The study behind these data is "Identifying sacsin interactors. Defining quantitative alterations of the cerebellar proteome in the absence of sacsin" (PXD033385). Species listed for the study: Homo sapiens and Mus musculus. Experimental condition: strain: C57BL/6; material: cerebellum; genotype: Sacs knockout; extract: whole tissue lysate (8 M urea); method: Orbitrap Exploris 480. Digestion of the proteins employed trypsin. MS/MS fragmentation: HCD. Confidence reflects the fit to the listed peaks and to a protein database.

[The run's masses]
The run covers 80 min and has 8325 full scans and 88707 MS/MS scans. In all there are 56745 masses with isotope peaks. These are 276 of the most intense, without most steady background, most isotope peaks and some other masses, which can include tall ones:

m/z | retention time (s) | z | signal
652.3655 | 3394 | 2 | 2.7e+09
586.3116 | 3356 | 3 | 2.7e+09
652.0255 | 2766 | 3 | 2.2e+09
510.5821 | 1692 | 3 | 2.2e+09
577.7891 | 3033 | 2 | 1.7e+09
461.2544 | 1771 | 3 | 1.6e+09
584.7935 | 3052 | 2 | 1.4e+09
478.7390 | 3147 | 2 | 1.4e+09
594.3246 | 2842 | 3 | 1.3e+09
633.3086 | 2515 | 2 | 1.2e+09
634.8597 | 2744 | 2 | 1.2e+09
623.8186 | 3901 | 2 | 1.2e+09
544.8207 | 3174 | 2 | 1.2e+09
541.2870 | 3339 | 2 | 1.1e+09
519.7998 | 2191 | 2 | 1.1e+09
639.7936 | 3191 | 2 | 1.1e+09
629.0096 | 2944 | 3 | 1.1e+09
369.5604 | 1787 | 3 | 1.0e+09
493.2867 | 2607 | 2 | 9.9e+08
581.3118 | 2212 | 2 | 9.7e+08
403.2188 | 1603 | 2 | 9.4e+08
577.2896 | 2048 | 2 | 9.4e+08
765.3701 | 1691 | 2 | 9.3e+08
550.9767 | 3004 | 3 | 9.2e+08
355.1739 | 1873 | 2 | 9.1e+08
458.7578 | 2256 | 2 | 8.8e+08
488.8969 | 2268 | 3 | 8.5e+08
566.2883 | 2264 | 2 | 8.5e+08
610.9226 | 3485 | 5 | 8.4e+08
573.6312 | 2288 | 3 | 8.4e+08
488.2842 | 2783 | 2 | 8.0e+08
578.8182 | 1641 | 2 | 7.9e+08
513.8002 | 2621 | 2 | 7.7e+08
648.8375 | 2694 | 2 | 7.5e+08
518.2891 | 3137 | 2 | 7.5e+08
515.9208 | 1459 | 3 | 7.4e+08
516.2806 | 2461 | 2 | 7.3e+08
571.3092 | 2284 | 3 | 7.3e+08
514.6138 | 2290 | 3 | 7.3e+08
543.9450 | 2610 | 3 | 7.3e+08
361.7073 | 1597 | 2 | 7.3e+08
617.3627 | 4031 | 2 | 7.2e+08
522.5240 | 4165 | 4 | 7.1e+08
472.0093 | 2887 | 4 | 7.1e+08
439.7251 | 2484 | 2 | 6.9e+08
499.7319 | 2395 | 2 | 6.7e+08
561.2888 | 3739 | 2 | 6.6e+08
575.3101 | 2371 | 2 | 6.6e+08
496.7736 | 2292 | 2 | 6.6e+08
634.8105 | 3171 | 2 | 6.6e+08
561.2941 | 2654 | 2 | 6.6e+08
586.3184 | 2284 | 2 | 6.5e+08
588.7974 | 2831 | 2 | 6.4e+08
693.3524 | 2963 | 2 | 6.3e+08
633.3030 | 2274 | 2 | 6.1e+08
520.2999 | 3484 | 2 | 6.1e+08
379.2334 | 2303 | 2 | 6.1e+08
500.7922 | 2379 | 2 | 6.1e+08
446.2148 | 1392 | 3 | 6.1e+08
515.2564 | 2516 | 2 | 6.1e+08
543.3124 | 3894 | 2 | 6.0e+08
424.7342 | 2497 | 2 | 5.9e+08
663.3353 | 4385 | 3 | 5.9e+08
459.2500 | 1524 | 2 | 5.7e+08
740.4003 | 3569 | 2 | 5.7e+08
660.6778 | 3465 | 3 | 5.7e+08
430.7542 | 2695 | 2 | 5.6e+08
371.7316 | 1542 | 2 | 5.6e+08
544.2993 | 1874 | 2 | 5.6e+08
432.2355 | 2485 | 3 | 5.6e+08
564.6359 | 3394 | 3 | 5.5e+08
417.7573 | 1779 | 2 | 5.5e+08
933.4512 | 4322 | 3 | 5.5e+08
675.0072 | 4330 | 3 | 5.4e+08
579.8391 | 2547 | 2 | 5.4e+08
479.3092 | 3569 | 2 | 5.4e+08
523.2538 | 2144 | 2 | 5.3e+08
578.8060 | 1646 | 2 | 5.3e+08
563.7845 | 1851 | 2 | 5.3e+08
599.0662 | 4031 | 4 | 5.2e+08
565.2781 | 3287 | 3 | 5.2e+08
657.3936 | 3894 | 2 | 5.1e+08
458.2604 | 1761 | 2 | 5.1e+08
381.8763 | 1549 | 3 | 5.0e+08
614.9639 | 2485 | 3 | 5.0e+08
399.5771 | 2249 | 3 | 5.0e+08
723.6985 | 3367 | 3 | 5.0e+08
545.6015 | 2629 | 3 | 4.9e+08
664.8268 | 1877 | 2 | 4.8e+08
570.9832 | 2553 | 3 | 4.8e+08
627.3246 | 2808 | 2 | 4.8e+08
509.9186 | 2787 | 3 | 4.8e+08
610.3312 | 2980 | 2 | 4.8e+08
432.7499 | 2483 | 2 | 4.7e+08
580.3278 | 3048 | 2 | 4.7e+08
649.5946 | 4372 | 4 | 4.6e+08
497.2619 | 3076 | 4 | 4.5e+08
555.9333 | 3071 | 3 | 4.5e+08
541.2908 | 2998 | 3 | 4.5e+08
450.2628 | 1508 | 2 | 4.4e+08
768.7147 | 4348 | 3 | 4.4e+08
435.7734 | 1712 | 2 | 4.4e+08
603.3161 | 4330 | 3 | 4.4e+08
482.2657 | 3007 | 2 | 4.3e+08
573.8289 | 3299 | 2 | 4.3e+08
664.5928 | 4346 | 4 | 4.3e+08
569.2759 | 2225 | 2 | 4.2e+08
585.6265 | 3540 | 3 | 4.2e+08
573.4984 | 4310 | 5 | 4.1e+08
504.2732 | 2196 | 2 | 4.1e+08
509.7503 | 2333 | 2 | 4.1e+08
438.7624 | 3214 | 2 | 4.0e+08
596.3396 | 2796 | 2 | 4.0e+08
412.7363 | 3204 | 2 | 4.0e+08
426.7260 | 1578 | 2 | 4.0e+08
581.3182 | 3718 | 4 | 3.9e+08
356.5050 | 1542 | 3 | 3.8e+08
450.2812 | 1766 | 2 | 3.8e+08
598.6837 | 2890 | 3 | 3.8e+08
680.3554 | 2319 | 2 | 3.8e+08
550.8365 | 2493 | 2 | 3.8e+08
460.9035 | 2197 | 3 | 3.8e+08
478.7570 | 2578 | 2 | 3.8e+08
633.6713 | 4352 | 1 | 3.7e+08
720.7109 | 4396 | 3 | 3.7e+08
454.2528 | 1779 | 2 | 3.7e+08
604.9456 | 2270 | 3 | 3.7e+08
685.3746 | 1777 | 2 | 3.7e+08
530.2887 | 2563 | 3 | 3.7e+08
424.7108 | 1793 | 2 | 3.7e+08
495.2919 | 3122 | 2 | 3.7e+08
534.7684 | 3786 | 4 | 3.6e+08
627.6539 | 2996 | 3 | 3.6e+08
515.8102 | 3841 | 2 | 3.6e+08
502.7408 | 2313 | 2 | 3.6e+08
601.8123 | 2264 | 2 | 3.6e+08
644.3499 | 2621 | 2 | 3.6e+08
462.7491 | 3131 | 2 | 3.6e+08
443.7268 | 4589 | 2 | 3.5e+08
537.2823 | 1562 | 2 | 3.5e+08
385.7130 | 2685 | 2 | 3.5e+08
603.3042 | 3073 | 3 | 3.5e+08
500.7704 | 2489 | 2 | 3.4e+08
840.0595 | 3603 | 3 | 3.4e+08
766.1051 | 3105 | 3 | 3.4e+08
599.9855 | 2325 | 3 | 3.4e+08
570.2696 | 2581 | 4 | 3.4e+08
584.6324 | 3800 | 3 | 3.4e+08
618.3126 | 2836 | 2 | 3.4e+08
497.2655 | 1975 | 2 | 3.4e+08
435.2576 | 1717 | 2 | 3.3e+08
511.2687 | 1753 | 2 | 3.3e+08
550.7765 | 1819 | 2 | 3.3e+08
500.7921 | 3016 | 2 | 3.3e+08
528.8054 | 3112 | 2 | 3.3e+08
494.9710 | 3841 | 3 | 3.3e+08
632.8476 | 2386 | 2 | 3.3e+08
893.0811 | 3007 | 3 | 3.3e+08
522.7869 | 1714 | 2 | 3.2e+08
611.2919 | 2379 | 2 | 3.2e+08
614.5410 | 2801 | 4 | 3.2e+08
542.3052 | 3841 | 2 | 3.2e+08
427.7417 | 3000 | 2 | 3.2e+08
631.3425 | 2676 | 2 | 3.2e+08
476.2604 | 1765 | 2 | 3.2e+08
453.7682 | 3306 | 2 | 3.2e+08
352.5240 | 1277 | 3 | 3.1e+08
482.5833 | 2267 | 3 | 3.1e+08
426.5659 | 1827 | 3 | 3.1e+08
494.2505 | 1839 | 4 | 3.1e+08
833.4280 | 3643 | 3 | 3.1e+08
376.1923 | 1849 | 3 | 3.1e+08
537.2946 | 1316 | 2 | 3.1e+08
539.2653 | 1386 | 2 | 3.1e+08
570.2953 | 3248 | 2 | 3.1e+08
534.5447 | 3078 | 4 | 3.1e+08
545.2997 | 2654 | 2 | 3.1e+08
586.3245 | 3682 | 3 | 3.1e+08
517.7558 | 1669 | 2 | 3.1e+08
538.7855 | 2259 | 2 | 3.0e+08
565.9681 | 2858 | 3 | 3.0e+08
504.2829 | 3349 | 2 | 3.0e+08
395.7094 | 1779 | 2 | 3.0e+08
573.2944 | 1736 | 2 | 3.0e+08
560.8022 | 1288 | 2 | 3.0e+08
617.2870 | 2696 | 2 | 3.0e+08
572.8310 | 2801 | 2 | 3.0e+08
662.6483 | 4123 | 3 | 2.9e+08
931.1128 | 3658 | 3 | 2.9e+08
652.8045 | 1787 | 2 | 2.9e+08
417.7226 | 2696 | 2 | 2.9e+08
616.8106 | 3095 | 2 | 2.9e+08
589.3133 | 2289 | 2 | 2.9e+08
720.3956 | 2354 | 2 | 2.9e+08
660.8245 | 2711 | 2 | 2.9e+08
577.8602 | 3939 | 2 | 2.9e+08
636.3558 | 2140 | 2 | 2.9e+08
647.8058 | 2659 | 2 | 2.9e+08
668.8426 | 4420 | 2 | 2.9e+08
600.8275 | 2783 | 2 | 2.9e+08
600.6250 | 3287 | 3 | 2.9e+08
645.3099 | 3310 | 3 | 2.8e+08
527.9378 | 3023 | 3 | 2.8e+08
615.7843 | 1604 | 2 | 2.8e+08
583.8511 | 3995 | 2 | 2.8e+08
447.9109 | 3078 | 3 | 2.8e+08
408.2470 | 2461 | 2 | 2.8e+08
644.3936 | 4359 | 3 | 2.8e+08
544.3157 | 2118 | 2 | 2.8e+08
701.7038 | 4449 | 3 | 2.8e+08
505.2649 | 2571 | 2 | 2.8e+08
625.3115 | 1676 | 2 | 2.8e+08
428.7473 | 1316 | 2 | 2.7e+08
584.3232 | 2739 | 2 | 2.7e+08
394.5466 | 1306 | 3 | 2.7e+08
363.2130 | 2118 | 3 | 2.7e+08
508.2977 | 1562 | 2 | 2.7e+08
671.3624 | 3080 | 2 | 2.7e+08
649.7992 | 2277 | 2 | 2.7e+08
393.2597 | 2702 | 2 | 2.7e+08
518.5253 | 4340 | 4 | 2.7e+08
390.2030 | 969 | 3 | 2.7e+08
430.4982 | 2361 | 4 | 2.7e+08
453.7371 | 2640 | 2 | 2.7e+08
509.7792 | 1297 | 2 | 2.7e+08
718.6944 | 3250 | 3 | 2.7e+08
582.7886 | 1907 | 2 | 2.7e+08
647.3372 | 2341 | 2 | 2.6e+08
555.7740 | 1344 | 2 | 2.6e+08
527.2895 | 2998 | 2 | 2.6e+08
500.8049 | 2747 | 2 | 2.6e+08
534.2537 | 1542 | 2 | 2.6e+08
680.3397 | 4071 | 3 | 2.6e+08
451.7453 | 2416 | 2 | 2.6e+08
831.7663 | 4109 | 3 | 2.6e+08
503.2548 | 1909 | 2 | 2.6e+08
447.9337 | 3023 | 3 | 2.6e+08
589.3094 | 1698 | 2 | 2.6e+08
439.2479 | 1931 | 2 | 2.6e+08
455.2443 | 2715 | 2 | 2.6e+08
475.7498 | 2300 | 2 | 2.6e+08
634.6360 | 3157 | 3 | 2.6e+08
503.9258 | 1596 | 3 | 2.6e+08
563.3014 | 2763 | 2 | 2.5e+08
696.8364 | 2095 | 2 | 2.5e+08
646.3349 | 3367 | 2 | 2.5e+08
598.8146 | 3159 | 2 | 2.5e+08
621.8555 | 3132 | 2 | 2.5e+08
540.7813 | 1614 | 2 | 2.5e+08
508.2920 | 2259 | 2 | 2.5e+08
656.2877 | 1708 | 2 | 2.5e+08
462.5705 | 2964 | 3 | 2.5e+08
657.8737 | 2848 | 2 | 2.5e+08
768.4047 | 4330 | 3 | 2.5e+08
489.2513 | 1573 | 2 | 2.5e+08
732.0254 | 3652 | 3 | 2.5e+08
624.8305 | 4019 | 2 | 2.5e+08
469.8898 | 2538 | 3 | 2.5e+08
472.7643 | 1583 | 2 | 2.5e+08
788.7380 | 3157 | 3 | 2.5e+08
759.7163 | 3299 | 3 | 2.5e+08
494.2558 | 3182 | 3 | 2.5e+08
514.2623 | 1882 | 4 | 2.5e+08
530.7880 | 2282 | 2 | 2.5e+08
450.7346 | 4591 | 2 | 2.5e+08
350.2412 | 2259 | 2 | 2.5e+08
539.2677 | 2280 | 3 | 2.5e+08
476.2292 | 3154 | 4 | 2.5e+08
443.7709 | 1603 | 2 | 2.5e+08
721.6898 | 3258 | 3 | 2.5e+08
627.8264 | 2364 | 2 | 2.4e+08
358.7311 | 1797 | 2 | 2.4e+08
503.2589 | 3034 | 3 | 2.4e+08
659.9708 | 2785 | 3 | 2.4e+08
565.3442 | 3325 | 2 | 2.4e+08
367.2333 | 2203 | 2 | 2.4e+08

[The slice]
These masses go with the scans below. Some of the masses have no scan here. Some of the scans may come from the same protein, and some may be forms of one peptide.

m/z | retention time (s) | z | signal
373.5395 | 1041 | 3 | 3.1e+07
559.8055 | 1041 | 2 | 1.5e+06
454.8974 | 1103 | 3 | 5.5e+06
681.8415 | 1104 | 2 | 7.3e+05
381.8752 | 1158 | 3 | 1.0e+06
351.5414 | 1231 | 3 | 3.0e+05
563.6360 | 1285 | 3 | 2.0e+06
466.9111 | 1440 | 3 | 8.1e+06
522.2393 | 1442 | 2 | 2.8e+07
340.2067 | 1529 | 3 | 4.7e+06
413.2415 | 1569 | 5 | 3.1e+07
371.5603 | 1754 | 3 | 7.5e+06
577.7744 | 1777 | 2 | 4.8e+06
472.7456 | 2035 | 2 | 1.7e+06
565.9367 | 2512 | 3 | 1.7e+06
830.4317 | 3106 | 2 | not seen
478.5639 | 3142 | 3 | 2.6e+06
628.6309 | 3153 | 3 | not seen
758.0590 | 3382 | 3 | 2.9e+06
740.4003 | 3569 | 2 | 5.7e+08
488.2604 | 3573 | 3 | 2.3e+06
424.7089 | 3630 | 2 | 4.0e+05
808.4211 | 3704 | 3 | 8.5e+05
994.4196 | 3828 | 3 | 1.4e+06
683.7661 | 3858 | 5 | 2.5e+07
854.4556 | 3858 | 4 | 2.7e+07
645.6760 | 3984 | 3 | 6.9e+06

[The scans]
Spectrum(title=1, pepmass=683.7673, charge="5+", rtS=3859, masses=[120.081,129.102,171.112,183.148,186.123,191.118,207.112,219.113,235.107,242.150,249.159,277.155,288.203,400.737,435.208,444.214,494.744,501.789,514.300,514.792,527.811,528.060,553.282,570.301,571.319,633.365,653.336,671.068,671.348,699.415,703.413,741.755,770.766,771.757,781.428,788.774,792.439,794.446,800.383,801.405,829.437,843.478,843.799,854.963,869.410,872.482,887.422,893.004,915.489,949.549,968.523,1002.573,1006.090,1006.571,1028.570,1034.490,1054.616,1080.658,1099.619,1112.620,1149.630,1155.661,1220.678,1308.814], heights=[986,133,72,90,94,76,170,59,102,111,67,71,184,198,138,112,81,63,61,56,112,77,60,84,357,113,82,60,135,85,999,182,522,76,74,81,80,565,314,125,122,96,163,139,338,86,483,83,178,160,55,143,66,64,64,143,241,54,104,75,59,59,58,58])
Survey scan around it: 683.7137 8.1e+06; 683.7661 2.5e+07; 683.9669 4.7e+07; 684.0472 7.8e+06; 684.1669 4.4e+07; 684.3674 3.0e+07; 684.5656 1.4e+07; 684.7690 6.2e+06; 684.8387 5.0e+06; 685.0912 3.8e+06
Ions assigned:
120.081,Imm-F
186.123,a2
191.118,internal FA-CO
207.112,internal SF-CO
219.113,internal FA
235.107,internal SF
277.155,y5-H2O 2+
288.203,y2
400.737,y7 2+
435.208,b8-H2O 2+
444.214,b8 2+
514.300,y4
514.792,y9 2+
570.301,b5
571.319,y5
633.365,y17 3+
653.336,b6-H2O
671.068,y18 3+
671.348,b6
699.415,y6
703.413,y19 3+
741.755,y20 3+
770.766,y21 3+
794.446,y22 3+
800.383,b7
869.410,b8-H2O
872.482,y24 3+
887.422,b8
893.004,y16 2+
915.489,y8
949.549,y17 2+
1006.090,y18 2+
1028.570,y9
1034.490,b9
1054.616,y19 2+
1099.619,y10
Interpretation: NVREATESFASDPILYRPVAVALDTKGPEIR
Posterior probability: 99%
Looks chimeric with: LGAVFNQVAFPLQYTPRK (3+, m/z 683.72): b2 171.112, b3 242.150, y6 792.439, y8 1002.573, y10 1220.678

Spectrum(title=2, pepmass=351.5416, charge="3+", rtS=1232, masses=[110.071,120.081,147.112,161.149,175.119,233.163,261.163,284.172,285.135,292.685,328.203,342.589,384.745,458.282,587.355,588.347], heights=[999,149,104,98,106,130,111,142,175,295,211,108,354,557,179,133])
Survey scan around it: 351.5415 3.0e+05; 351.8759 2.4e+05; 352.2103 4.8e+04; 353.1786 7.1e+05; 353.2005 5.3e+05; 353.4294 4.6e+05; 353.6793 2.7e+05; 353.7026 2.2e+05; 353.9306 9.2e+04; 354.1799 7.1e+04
Ions assigned:
110.071,Imm-H
120.081,Imm-F
175.119,y1
284.172,y5-NH3 2+
285.135,b2
292.685,y5 2+
328.203,y6 2+
384.745,y7 2+
458.282,y8 2+
Interpretation: HFLAPGVRR
Posterior probability: 99%

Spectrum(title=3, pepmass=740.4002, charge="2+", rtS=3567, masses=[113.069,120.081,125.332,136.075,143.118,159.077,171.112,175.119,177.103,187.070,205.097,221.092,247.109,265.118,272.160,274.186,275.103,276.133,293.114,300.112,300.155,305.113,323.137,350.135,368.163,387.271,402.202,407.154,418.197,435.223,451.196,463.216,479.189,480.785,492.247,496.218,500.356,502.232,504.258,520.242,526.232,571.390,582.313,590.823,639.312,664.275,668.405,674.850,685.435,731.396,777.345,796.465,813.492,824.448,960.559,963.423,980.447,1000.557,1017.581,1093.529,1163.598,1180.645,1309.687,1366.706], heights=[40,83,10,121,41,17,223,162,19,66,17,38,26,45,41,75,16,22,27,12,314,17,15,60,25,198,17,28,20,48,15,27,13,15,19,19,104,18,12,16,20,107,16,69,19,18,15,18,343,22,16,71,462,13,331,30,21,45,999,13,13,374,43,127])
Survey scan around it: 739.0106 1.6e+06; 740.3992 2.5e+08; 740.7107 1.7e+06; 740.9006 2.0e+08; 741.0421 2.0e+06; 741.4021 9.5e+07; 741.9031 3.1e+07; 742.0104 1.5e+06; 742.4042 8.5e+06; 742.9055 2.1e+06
Ions assigned:
120.081,Imm-F
136.075,Imm-Y
143.118,a2
159.077,internal GE-CO
171.112,b2
175.119,y1
177.103,internal GF-CO
187.070,internal GE
205.097,internal GF
221.092,internal YG
265.118,internal EY-CO
272.160,a3
274.186,y2
275.103,internal EY-H2O
276.133,internal FQ
293.114,internal EY
300.155,b3
350.135,internal GEY
368.163,internal YGF
387.271,y3
407.154,internal GEYG
435.223,a4
463.216,b4
480.785,y8 2+
492.247,a5
496.218,internal YGFQ
500.356,y4
502.232,b5-H2O
520.242,b5
571.390,y5
582.313,y10-NH3 2+
590.823,y10 2+
668.405,y6-NH3
674.850,y12-H2O 2+
685.435,y6
731.396,precursor-H2O 2+
796.465,y7-NH3
813.492,y7
960.559,y8
963.423,b9-NH3
980.447,b9
1000.557,y9-NH3
1017.581,y9
1093.529,b10
1180.645,y10
1309.687,y11
1366.706,y12
Interpretation: LGEYGFQNAILVR
Posterior probability: 98%

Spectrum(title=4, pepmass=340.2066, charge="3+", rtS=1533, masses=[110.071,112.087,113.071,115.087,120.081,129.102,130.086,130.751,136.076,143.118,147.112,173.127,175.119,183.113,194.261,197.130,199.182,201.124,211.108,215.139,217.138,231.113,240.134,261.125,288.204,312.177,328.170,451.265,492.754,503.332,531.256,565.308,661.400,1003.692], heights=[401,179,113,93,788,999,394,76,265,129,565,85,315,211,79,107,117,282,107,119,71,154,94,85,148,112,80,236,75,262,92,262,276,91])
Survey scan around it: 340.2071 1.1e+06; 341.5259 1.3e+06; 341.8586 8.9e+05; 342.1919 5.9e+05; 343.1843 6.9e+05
Ions assigned: no ion series assigned
Interpretation: not identified

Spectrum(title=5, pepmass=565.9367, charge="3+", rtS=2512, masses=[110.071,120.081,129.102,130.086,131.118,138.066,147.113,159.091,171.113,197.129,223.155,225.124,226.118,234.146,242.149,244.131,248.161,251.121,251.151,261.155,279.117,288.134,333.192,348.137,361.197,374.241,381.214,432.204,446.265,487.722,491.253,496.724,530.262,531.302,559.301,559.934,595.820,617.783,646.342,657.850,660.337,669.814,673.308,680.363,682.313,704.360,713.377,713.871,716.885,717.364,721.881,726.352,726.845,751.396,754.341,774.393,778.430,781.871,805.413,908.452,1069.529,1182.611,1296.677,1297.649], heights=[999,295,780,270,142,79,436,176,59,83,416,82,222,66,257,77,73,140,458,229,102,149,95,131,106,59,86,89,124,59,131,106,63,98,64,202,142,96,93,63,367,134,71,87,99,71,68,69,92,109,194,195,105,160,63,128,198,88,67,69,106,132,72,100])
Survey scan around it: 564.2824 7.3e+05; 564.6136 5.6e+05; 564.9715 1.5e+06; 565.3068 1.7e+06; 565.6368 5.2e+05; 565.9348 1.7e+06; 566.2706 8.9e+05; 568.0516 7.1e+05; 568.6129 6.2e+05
Ions assigned:
110.071,Imm-H
129.102,y1-H2O
130.086,y1-NH3
147.113,y1
159.091,Imm-W
197.129,a2
225.124,b2
333.192,y2
487.722,b8-H2O 2+
496.724,b8 2+
559.934,precursor-H2O 3+
617.783,b10 2+
669.814,y10-H2O 2+
673.308,b11-H2O 2+
682.313,b11 2+
704.360,y5
754.341,b6
805.413,y6
Interpretation: (-17.03)-QLDEREHTIEEWK
Posterior probability: 99%

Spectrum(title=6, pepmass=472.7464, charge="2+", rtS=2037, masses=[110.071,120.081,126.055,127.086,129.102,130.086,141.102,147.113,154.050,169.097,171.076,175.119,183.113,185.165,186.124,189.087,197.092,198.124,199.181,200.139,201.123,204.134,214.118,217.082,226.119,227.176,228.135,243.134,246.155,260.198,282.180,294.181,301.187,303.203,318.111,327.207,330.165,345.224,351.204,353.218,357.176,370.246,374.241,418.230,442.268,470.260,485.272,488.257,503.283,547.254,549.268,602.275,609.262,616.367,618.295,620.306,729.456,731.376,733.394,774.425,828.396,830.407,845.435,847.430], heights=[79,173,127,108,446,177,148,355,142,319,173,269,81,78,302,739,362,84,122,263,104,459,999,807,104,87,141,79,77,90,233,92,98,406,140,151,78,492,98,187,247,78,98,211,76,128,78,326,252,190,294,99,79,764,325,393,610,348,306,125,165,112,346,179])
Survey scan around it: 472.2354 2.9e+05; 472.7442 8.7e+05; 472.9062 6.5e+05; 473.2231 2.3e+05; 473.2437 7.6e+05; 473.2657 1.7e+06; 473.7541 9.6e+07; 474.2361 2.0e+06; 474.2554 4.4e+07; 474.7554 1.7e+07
Ions assigned:
129.102,y1-H2O
130.086,y1-NH3
147.113,y1
186.124,a2
197.092,b2-NH3
204.134,y2
214.118,b2
303.203,y3
327.207,b3
547.254,y5
618.295,y6
731.376,y7
828.396,y8-NH3
Interpretation: VNLAM(+15.99)D(-18.01)VGK
Posterior probability: 90%

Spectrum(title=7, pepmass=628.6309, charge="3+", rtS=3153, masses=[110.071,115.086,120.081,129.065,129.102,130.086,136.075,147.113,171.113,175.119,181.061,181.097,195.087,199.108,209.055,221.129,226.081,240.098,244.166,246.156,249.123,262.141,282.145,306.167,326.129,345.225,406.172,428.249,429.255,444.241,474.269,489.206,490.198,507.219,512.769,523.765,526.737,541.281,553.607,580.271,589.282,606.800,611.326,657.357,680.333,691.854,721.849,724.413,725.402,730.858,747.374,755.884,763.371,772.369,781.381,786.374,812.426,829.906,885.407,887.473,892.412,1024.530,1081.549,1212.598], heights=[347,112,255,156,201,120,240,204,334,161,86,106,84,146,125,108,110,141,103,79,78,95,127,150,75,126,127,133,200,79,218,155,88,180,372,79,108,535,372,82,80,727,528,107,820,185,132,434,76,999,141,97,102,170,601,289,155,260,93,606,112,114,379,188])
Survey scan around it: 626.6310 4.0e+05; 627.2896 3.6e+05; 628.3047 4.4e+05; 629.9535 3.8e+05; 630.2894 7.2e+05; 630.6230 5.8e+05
Ions assigned:
110.071,Imm-H
120.081,Imm-F
136.075,Imm-Y
171.113,internal VA
175.119,y1
181.097,internal PT-H2O
195.087,internal GH
199.108,internal PT
209.055,b2-NH3
221.129,internal TF-CO
226.081,b2
246.156,y2
249.123,internal TF
306.167,y5 2+
326.129,internal MGH
345.225,y3
406.172,b4-H2O
444.241,y7 2+
474.269,y4
507.219,b5-H2O
512.769,y8 2+
541.281,y9 2+
553.607,y14 3+
606.800,y10 2+
611.326,y5
680.333,y11 2+
721.849,y12-H2O 2+
724.413,y6
730.858,y12 2+
781.381,y13 2+
829.906,y14 2+
887.473,y7
1024.530,y8
1081.549,y9
1212.598,y10
Interpretation: (-18.01)-ENPTTFMGHYLHEVAR
Posterior probability: 70%

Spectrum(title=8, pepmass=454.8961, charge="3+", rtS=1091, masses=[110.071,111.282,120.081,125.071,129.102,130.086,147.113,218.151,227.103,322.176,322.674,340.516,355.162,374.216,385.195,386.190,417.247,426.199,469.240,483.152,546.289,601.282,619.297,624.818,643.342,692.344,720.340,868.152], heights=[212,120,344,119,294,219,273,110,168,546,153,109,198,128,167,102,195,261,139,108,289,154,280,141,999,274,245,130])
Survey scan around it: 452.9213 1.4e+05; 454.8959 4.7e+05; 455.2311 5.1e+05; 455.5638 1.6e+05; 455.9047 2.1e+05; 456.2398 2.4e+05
Ions assigned:
120.081,Imm-F
129.102,y1-H2O
130.086,y1-NH3
147.113,y1
218.151,y2
227.103,internal PE
322.176,y6 2+
355.162,internal PEQ
385.195,b3
417.247,y4
426.199,internal PEQA
546.289,y5
601.282,b5-H2O
619.297,b5
624.818,y11 2+
643.342,y6
720.340,b6
Interpretation: NNRFSTPEQAAK
Posterior probability: 99%

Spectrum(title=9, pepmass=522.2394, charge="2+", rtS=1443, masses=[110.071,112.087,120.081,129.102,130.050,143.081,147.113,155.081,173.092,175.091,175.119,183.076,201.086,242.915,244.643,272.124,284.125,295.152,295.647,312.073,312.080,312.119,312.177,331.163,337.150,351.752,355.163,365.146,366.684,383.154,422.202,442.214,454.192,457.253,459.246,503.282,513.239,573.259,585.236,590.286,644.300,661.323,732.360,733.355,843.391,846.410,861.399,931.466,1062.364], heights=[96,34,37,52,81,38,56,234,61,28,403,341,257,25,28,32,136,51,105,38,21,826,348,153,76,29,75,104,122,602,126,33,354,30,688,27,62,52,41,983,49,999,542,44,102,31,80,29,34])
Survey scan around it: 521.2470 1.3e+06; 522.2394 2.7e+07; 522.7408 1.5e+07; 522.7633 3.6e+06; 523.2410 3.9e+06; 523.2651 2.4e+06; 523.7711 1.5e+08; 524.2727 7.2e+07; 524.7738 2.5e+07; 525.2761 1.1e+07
Ions assigned:
110.071,Imm-H
112.087,Imm-R-NH3
120.081,Imm-F
143.081,internal AA
173.092,a2
175.119,y1
183.076,b2-H2O
201.086,b2
284.125,a3
295.152,y2-NH3
295.647,y4 2+
312.119,b3
312.177,y2
331.163,y5 2+
355.163,a4
365.146,b4-H2O
366.684,y6 2+
383.154,b4
422.202,y7 2+
442.214,y3-NH3
454.192,b5
459.246,y3
513.239,precursor-H2O 2+
573.259,y4-NH3
585.236,b6
590.286,y4
644.300,y5-NH3
661.323,y5
732.360,y6
843.391,y7
Interpretation: EAE(-18.01)AAMFHR
Posterior probability: 90%

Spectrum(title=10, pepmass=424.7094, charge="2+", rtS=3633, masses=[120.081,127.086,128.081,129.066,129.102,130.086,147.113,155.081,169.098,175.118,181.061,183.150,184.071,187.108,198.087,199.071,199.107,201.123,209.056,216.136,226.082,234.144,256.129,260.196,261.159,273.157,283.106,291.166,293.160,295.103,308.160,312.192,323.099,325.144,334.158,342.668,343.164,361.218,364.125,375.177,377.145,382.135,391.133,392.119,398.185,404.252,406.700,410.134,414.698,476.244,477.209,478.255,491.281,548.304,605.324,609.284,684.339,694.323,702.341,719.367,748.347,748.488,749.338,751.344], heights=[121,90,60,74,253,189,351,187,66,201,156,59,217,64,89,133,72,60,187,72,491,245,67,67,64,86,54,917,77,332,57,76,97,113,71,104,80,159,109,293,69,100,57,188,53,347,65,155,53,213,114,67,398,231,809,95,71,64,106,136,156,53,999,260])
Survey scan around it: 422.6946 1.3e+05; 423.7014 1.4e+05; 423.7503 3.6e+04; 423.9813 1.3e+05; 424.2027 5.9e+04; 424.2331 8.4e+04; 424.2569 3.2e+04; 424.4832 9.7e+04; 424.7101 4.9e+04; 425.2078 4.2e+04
Ions assigned:
129.102,y1-H2O
130.086,y1-NH3
147.113,y1
216.136,y2-H2O
226.082,b2-H2O
234.144,y2
273.157,y3-H2O
283.106,b3-H2O
291.166,y3
404.252,y4
491.281,y5
548.304,y6
605.324,y7
702.341,y8-NH3
719.367,y8
Interpretation: ENGGSLGSK
Posterior probability: 99%

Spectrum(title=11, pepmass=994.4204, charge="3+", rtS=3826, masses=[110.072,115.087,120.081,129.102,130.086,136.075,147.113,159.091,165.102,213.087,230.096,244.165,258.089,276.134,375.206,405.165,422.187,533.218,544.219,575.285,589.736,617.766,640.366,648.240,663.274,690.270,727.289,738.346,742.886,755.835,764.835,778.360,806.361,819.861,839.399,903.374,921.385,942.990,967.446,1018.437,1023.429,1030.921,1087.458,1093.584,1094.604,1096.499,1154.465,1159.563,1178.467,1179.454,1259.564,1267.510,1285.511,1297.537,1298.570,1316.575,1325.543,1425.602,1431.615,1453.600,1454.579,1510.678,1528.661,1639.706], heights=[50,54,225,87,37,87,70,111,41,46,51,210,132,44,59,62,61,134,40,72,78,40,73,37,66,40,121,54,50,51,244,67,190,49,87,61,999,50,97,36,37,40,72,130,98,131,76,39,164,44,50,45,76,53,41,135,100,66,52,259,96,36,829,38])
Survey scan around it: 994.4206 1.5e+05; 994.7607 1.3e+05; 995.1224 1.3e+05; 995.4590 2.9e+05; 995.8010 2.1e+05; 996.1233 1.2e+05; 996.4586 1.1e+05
Ions assigned:
120.081,Imm-F
129.102,y1-H2O
130.086,y1-NH3
136.075,Imm-Y
147.113,y1
159.091,Imm-W
213.087,internal DP
230.096,internal PC(+57.02)-CO
244.165,y2
258.089,internal PC(+57.02)
276.134,internal FQ
375.206,y3
533.218,internal PC(+57.02)FQ
575.285,y5
589.736,b10 2+
663.274,b11 2+
690.270,internal PDGYEQ
727.289,b12 2+
738.346,y6
755.835,y13-H2O 2+
764.835,y13 2+
778.360,a7
806.361,b7
819.861,y14-H2O 2+
839.399,y7
903.374,b8-H2O
921.385,b8
967.446,y8
1018.437,b9
1030.921,y17 2+
1096.499,y9
1178.467,b10
1259.564,y10
1297.537,a11
1298.570,y11-H2O
1316.575,y11
1325.543,b11
1425.602,a12
1431.615,y12
1453.600,b12
1510.678,y13-H2O
1528.661,y13
1639.706,y14-NH3
Interpretation: GSRDFGWDPC(+57.02)FQPDGYEQTYAEMPK
Posterior probability: 99%

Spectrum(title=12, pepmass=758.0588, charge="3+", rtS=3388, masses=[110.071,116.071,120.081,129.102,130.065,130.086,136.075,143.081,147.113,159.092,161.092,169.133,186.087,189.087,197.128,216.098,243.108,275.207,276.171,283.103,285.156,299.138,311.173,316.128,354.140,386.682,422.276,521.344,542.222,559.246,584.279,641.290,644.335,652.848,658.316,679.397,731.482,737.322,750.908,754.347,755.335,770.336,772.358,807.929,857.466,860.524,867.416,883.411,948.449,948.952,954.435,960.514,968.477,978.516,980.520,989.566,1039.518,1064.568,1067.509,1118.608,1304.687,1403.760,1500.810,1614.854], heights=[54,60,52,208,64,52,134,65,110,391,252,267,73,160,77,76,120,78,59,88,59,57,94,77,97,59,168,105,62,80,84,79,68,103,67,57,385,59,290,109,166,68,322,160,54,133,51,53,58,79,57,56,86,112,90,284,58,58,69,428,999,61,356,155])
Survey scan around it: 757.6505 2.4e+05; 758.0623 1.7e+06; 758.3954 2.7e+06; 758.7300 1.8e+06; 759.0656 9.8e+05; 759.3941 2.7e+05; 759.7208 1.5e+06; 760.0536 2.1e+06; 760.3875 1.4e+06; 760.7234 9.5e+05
Ions assigned:
120.081,Imm-F
129.102,y1-H2O
130.086,y1-NH3
147.113,y1
159.092,Imm-W
161.092,a2
169.133,internal PV-CO
186.087,internal QG
189.087,b2
197.128,internal PV
216.098,internal SQ
243.108,internal GNA
275.207,y2
276.171,internal FK
285.156,internal NAV
299.138,b3-H2O
311.173,internal VNP
316.128,internal WE
422.276,y3
521.344,y4
542.222,b6-NH3
559.246,b6
641.290,b7-NH3
644.335,y10-NH3 2+
652.848,y10 2+
658.316,b7
731.482,y6
750.908,y12 2+
754.347,b8-H2O
755.335,b8-NH3
770.336,internal PVWEEE
772.358,b8
807.929,y13 2+
857.466,y14 2+
860.524,y7
968.477,b10
978.516,y17 2+
989.566,y8
1118.608,y9
1304.687,y10
1403.760,y11
1500.810,y12
1614.854,y13
Interpretation: TSQGNAVNPVWEEEPIVFKK
Posterior probability: 99%

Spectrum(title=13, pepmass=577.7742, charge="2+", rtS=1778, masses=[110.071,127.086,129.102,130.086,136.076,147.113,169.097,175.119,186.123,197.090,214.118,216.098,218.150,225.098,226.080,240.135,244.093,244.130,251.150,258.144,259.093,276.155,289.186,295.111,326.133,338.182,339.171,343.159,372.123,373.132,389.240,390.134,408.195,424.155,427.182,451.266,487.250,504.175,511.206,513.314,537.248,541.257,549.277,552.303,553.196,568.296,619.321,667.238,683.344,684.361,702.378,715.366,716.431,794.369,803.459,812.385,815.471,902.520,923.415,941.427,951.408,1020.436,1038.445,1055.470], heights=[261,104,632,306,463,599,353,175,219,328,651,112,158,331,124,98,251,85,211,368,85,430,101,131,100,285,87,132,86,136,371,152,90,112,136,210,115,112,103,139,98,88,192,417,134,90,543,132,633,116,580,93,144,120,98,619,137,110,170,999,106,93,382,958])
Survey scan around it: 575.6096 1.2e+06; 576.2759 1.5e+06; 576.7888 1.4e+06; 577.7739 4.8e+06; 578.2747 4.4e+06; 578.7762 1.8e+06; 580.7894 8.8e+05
Ions assigned:
129.102,y1-H2O
130.086,y1-NH3
136.076,Imm-Y
147.113,y1
186.123,a2
197.090,b2-NH3
214.118,b2
216.098,internal NE-CO
226.080,internal NE-H2O
244.093,internal NE
258.144,y2-H2O
259.093,internal EE
276.155,y2
295.111,internal MY
326.133,b3-NH3
343.159,b3
372.123,internal EEM-H2O
373.132,internal NEE
389.240,y3
390.134,internal EEM
408.195,internal MYI
424.155,internal EMY
504.175,internal NEEM
552.303,y4
553.196,internal EEMY
683.344,y5
794.369,y6-H2O
812.385,y6
923.415,y7-H2O
941.427,y7
1038.445,y8-NH3
1055.470,y8
Interpretation: VNEEMYIEK
Posterior probability: 99%

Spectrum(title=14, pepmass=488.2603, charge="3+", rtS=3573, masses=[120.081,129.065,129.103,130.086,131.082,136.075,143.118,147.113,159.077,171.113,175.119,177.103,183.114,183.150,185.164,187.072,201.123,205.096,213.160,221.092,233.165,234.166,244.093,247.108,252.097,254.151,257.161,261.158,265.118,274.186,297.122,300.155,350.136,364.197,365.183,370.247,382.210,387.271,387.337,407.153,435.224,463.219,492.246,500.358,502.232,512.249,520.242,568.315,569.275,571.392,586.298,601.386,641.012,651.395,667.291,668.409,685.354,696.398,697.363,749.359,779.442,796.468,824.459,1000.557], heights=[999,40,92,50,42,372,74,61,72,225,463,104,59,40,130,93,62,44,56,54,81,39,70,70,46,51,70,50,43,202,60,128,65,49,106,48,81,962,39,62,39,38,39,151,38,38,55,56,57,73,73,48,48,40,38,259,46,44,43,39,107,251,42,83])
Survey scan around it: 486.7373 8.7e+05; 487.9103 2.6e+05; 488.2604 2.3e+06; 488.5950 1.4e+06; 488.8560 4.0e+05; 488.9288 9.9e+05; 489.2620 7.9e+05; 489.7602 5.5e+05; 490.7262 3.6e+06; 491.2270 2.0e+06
Relative to scan 3, the neutral mass is about 17.03 Da lighter. Recurring here: scan 3's b3, b4, b5, y1, y2, y3, y4 and y5. Shifted by that mass: that scan's y6 to 668.409, y7 to 796.468, y9 to 1000.557.
Ions assigned:
120.081,Imm-F
136.075,Imm-Y
143.118,a2
159.077,internal GE-CO
171.113,b2
175.119,y1
177.103,internal GF-CO
185.164,internal LV-CO
187.072,internal GE
205.096,internal GF
213.160,internal LV
221.092,internal YG
257.161,y2-NH3
274.186,y2
297.122,internal QN(-17.03)A
300.155,b3
350.136,internal GEY
370.247,y3-NH3
387.271,y3
407.153,internal GEYG
435.224,a4
463.219,b4
492.246,a5
500.358,y4
502.232,b5-H2O
520.242,b5
571.392,y5
668.409,y6
779.442,y7-NH3
796.468,y7
1000.557,y9
Interpretation: LGEYGFQN(-17.03)AILVR
Posterior probability: 70%

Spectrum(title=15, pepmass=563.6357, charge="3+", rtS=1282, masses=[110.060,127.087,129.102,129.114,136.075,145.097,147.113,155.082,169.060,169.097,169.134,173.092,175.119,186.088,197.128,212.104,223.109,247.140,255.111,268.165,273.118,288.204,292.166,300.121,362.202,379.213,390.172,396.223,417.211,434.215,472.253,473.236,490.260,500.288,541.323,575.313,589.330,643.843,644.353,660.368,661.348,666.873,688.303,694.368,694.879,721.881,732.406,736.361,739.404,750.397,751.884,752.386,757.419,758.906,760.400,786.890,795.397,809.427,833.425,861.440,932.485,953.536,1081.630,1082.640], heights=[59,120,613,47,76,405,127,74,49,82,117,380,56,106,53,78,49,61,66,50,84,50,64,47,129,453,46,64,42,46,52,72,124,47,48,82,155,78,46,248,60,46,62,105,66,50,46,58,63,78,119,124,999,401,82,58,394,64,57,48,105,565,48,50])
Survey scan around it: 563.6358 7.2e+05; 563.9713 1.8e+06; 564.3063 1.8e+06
Ions assigned:
129.102,y1-H2O
136.075,Imm-Y
145.097,a2
147.113,y1
155.082,b2-H2O
169.097,internal PA
169.134,internal PV-CO
173.092,b2
186.088,internal GQ
197.128,internal PV
212.104,b3-H2O
268.165,internal VPA
273.118,internal GQS
292.166,internal YK
362.202,y3
379.213,y7 2+
396.223,internal PAVQ
417.211,b8 2+
472.253,y4-H2O
473.236,y4-NH3
490.260,y4
541.323,y10 2+
589.330,y5
660.368,y6
721.881,y13-NH3 2+
736.361,b7
739.404,y7-H2O
750.397,y14-NH3 2+
757.419,y7
758.906,y14 2+
809.427,y15 2+
833.425,b8
932.485,b9
953.536,y9
1081.630,y10
1082.640,y10 isotope
Interpretation: ATGQSYKPVPAVQSQK
Posterior probability: 99%

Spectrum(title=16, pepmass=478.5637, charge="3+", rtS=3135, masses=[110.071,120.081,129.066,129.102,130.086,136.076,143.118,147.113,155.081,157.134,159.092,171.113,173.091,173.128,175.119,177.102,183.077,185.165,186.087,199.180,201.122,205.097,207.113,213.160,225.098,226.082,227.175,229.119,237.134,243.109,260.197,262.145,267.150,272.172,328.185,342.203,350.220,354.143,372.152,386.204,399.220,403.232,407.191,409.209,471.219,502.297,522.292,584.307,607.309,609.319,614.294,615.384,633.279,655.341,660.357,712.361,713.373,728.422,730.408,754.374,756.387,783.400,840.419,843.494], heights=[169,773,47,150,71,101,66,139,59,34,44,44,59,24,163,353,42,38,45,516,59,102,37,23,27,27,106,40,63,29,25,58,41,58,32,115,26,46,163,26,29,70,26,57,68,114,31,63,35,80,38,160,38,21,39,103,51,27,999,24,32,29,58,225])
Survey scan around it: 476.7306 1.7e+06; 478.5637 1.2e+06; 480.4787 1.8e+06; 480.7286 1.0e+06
Ions assigned:
110.071,Imm-H
120.081,Imm-F
177.102,a2
186.087,internal GAG
205.097,b2
243.109,internal GQG
350.220,internal LVH
354.143,y3-H2O
372.152,y3
471.219,y4
584.307,y5
633.279,b7-H2O
655.341,y6
712.361,y7
783.400,y8
840.419,y9
Interpretation: GFGFGQGAGALVHSE
Posterior probability: 99%

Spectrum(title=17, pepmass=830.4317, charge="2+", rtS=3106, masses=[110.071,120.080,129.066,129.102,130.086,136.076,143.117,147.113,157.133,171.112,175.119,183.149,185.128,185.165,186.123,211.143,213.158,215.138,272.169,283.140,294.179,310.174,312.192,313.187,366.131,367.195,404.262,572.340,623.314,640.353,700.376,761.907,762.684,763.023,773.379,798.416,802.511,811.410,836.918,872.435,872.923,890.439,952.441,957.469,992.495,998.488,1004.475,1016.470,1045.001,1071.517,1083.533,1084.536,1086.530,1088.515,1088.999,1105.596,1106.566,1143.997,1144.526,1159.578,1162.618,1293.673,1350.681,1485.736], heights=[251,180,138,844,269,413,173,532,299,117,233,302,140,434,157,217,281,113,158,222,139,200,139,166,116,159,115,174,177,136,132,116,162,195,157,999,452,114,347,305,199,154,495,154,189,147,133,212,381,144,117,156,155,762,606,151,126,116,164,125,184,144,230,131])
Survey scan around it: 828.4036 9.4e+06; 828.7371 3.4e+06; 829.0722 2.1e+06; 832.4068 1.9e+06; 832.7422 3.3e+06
Ions assigned:
129.102,y1-H2O
130.086,y1-NH3
136.076,Imm-Y
147.113,y1
310.174,y2
367.195,y3
992.495,y9-NH3
1105.596,b9
1162.618,b10
1293.673,b11
1350.681,b12
Interpretation: YYRAPEVILGMGYK
Posterior probability: 90%

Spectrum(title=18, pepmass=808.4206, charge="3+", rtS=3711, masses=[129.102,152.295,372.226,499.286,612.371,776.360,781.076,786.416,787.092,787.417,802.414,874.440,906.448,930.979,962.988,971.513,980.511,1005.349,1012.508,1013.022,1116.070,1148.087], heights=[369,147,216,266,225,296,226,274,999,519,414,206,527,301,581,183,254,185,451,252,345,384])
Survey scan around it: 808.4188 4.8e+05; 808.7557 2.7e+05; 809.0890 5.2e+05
Ions assigned:
499.286,b5
612.371,b6
802.414,precursor-H2O 3+
906.448,y16 2+
962.988,y17 2+
1116.070,b21-H2O 2+
1148.087,y21 2+
Interpretation: KGDVVIVLTGW(+31.99)RPGSGFTNTMR
Posterior probability: 20%
Other possibilities: KGDVVIVLTGWRPGSGFTNTM(+31.99)R (10%)

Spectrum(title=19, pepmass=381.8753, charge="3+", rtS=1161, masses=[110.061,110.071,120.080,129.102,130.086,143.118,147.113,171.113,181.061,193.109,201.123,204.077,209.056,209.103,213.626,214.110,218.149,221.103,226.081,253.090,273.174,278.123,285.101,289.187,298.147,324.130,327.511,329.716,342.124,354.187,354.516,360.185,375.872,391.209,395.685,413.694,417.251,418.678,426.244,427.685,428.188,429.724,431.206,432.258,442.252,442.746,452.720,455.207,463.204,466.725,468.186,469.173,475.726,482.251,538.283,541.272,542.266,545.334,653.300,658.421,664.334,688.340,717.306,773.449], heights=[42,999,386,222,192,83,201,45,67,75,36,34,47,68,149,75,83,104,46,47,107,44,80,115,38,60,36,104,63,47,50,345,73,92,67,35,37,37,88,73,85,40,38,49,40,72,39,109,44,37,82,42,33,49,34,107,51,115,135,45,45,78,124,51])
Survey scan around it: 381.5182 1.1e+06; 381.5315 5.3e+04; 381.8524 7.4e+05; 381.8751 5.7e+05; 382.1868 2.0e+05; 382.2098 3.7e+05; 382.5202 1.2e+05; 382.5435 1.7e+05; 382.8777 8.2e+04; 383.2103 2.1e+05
Ions assigned:
129.102,y1-H2O
130.086,y1-NH3
147.113,y1
226.081,b2-NH3
273.174,y4 2+
329.716,y5 2+
375.872,precursor-H2O 3+
432.258,y3
442.252,y7-H2O 2+
442.746,y7-NH3 2+
468.186,b4-H2O
469.173,b4-NH3
545.334,y4
658.421,y5
773.449,y6
Interpretation: QNQDILREK
Posterior probability: 99%
Looks chimeric with: HM(+15.99)GLFDHAAK (3+, m/z 381.52): y2 218.149, b2 285.101, y3 289.187, b3 342.124, y4 426.244, b4 455.207, y5 541.272, y6 688.340, b6 717.306

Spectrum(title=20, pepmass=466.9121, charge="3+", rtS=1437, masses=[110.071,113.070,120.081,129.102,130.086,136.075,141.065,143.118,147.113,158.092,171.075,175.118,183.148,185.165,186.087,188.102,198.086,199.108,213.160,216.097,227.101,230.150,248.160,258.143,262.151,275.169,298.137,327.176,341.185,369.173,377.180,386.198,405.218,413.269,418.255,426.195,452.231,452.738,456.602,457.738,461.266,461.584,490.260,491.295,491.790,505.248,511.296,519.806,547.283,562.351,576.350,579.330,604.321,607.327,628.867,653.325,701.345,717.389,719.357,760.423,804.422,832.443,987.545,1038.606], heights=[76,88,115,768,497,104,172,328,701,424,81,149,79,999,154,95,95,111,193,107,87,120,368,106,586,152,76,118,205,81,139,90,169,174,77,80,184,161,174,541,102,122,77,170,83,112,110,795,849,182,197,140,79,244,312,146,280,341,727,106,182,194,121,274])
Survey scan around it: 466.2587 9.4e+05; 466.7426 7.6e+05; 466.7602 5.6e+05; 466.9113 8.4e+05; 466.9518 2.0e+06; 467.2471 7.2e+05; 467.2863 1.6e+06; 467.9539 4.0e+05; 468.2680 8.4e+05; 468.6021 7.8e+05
Ions assigned:
129.102,y1-H2O
130.086,y1-NH3
147.113,y1
158.092,a2
186.087,b2
405.218,y10 3+
607.327,y10 2+
760.423,y6
987.545,y8
Interpretation: NAPENLDEQIKK
Posterior probability: 90%

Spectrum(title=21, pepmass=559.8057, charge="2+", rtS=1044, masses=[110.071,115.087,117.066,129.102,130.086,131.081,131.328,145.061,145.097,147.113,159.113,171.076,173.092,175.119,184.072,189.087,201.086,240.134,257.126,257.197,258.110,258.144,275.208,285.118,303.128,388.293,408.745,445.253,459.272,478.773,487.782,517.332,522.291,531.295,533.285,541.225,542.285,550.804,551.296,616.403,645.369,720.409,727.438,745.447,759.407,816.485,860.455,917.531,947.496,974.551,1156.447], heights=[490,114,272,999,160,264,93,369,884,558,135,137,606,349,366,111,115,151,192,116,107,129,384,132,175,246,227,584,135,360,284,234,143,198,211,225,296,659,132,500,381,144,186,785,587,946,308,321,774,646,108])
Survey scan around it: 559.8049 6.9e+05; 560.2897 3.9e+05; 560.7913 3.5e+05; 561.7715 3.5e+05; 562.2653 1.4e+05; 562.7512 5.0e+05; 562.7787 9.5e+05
Ions assigned:
117.066,a2
129.102,y1-H2O
130.086,y1-NH3
145.061,b2
147.113,y1
184.072,b3-H2O
201.086,internal AE
257.197,y2-H2O
275.208,y2
285.118,b4-H2O
303.128,b4
388.293,y3
408.745,y7 2+
459.272,y8 2+
478.773,y9-H2O 2+
487.782,y9 2+
517.332,y4
522.291,y10-H2O 2+
531.295,y10 2+
550.804,precursor-H2O 2+
551.296,precursor-NH3 2+
616.403,y5
727.438,y6-H2O
745.447,y6
816.485,y7
917.531,y8
974.551,y9
Interpretation: GSGTAEVELKK
Posterior probability: 99%
Looks chimeric with: TASTNSIAQAR (2+, m/z 560.29): b2 173.092, y1 175.119, y4 445.253, y6 645.369, y7 759.407, y8 860.455, y9 947.496

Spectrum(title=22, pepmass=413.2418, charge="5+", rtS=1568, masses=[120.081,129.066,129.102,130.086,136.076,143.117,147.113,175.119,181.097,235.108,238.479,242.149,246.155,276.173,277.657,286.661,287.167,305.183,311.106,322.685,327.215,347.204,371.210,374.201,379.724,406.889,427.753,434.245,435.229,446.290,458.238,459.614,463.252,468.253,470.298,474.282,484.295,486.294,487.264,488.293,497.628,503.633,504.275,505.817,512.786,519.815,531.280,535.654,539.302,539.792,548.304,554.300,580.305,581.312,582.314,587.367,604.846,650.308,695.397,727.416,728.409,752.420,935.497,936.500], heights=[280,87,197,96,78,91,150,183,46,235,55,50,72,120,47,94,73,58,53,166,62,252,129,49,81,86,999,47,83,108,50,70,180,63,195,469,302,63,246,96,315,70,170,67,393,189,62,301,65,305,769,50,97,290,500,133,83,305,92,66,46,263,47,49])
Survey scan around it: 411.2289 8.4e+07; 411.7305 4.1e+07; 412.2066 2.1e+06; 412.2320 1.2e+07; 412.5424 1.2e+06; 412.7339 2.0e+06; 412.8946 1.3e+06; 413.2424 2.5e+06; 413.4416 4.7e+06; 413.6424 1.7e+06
Ions assigned: no ion series assigned
Interpretation: unidentified

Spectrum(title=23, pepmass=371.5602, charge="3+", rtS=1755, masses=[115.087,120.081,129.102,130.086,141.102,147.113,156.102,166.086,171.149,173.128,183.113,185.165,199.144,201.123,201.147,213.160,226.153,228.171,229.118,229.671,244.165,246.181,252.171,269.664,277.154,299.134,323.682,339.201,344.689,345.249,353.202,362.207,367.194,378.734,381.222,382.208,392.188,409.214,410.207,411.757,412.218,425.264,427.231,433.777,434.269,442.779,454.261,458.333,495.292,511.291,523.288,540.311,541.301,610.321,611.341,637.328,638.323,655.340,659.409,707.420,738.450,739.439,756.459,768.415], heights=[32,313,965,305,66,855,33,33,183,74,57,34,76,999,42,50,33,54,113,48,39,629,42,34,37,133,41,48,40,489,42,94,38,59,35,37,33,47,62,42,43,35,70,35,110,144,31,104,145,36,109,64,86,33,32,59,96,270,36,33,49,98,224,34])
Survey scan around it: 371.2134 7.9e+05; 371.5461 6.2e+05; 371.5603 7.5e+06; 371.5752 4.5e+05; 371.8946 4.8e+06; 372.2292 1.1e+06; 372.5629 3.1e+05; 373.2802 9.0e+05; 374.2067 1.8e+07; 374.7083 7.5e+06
Ions assigned:
129.102,y1-H2O
130.086,y1-NH3
147.113,y1
171.149,internal VV-CO
173.128,y3 2+
185.165,internal IV-CO
199.144,internal VV
201.123,a2
213.160,internal IV
226.153,internal KP
228.171,y2-H2O
229.118,b2
229.671,y4 2+
246.181,y2
299.134,internal PSN
339.201,b3-H2O
345.249,y3
378.734,y7 2+
412.218,internal PSNI
427.231,internal KPSN
433.777,y8-H2O 2+
434.269,y8-NH3 2+
442.779,y8 2+
454.261,b4
458.333,y4
511.291,internal PSNIV
523.288,b5-H2O
541.301,b5
637.328,b6-H2O
655.340,b6
659.409,y6
738.450,y7-H2O
739.439,y7-NH3
756.459,y7
Interpretation: DLKPSNIVVK
Posterior probability: 99%

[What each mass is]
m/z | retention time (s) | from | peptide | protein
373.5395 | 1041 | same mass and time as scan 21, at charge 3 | GSGTAEVELKK | Pkm
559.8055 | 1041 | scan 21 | GSGTAEVELKK | Pkm
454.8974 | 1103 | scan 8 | NNRFSTPEQAAK | Hnrnpl
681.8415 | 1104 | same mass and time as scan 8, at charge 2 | NNRFSTPEQAAK | Hnrnpl
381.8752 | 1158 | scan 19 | QNQDILREK | Cadps2
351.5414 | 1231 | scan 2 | HFLAPGVRR | Acot2 (or a close relative)
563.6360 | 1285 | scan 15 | ATGQSYKPVPAVQSQK | Cadps2
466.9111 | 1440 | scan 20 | NAPENLDEQIKK | Acad9
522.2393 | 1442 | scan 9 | EAE(-18.01)AAMFHR | a variant or close relative of Pkm
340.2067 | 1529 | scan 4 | not assigned | -
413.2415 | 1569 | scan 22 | not assigned | -
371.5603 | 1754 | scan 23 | DLKPSNIVVK | Mapk10 (or a close relative)
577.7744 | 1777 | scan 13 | VNEEMYIEK | Cadps2
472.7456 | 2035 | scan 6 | VNLAM(+15.99)D(-18.01)VGK | Pkm
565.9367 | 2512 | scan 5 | (-17.03)-QLDEREHTIEEWK | Mapk10 (or a close relative)
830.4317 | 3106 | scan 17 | YYRAPEVILGMGYK | Mapk10 (or a close relative)
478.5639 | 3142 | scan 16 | GFGFGQGAGALVHSE | Csrp1
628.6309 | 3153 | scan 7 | (-18.01)-ENPTTFMGHYLHEVAR (uncertain) | Alb, if the peptide is right
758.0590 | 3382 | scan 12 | TSQGNAVNPVWEEEPIVFKK | Plcb1
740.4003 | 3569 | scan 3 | LGEYGFQNAILVR | Alb
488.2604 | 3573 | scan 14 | LGEYGFQN(-17.03)AILVR (uncertain) | Alb, if the peptide is right
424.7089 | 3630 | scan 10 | ENGGSLGSK | Pkm
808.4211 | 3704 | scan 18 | KGDVVIVLTGW(+31.99)RPGSGFTNTMR (only a guess) | Pkm, if the peptide is right
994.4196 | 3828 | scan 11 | GSRDFGWDPC(+57.02)FQPDGYEQTYAEMPK | Itpa
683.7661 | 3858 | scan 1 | NVREATESFASDPILYRPVAVALDTKGPEIR | Pkm
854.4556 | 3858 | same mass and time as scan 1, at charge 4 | NVREATESFASDPILYRPVAVALDTKGPEIR | Pkm
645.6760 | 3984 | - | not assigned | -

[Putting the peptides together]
- Scans 1, 6, 9, 10 and 21: 5 peptides of Pyruvate kinase PKM (Pkm, P52480) or of its close relatives. Scan 18 may belong here too.
- Scans 5, 17 and 23: 3 peptides of Mitogen-activated protein kinase 10 (Mapk10, Q61831). These scans cover residues 189-198, 228-241 and 379-391 of its 464 residues. Each could also come from a close relative.
- Scans 13, 15 and 19: 3 peptides of Calcium-dependent secretion activator 2 (Cadps2, Q8BYR5). These scans cover residues 592-607 and 1185-1202 of its 1297 residues.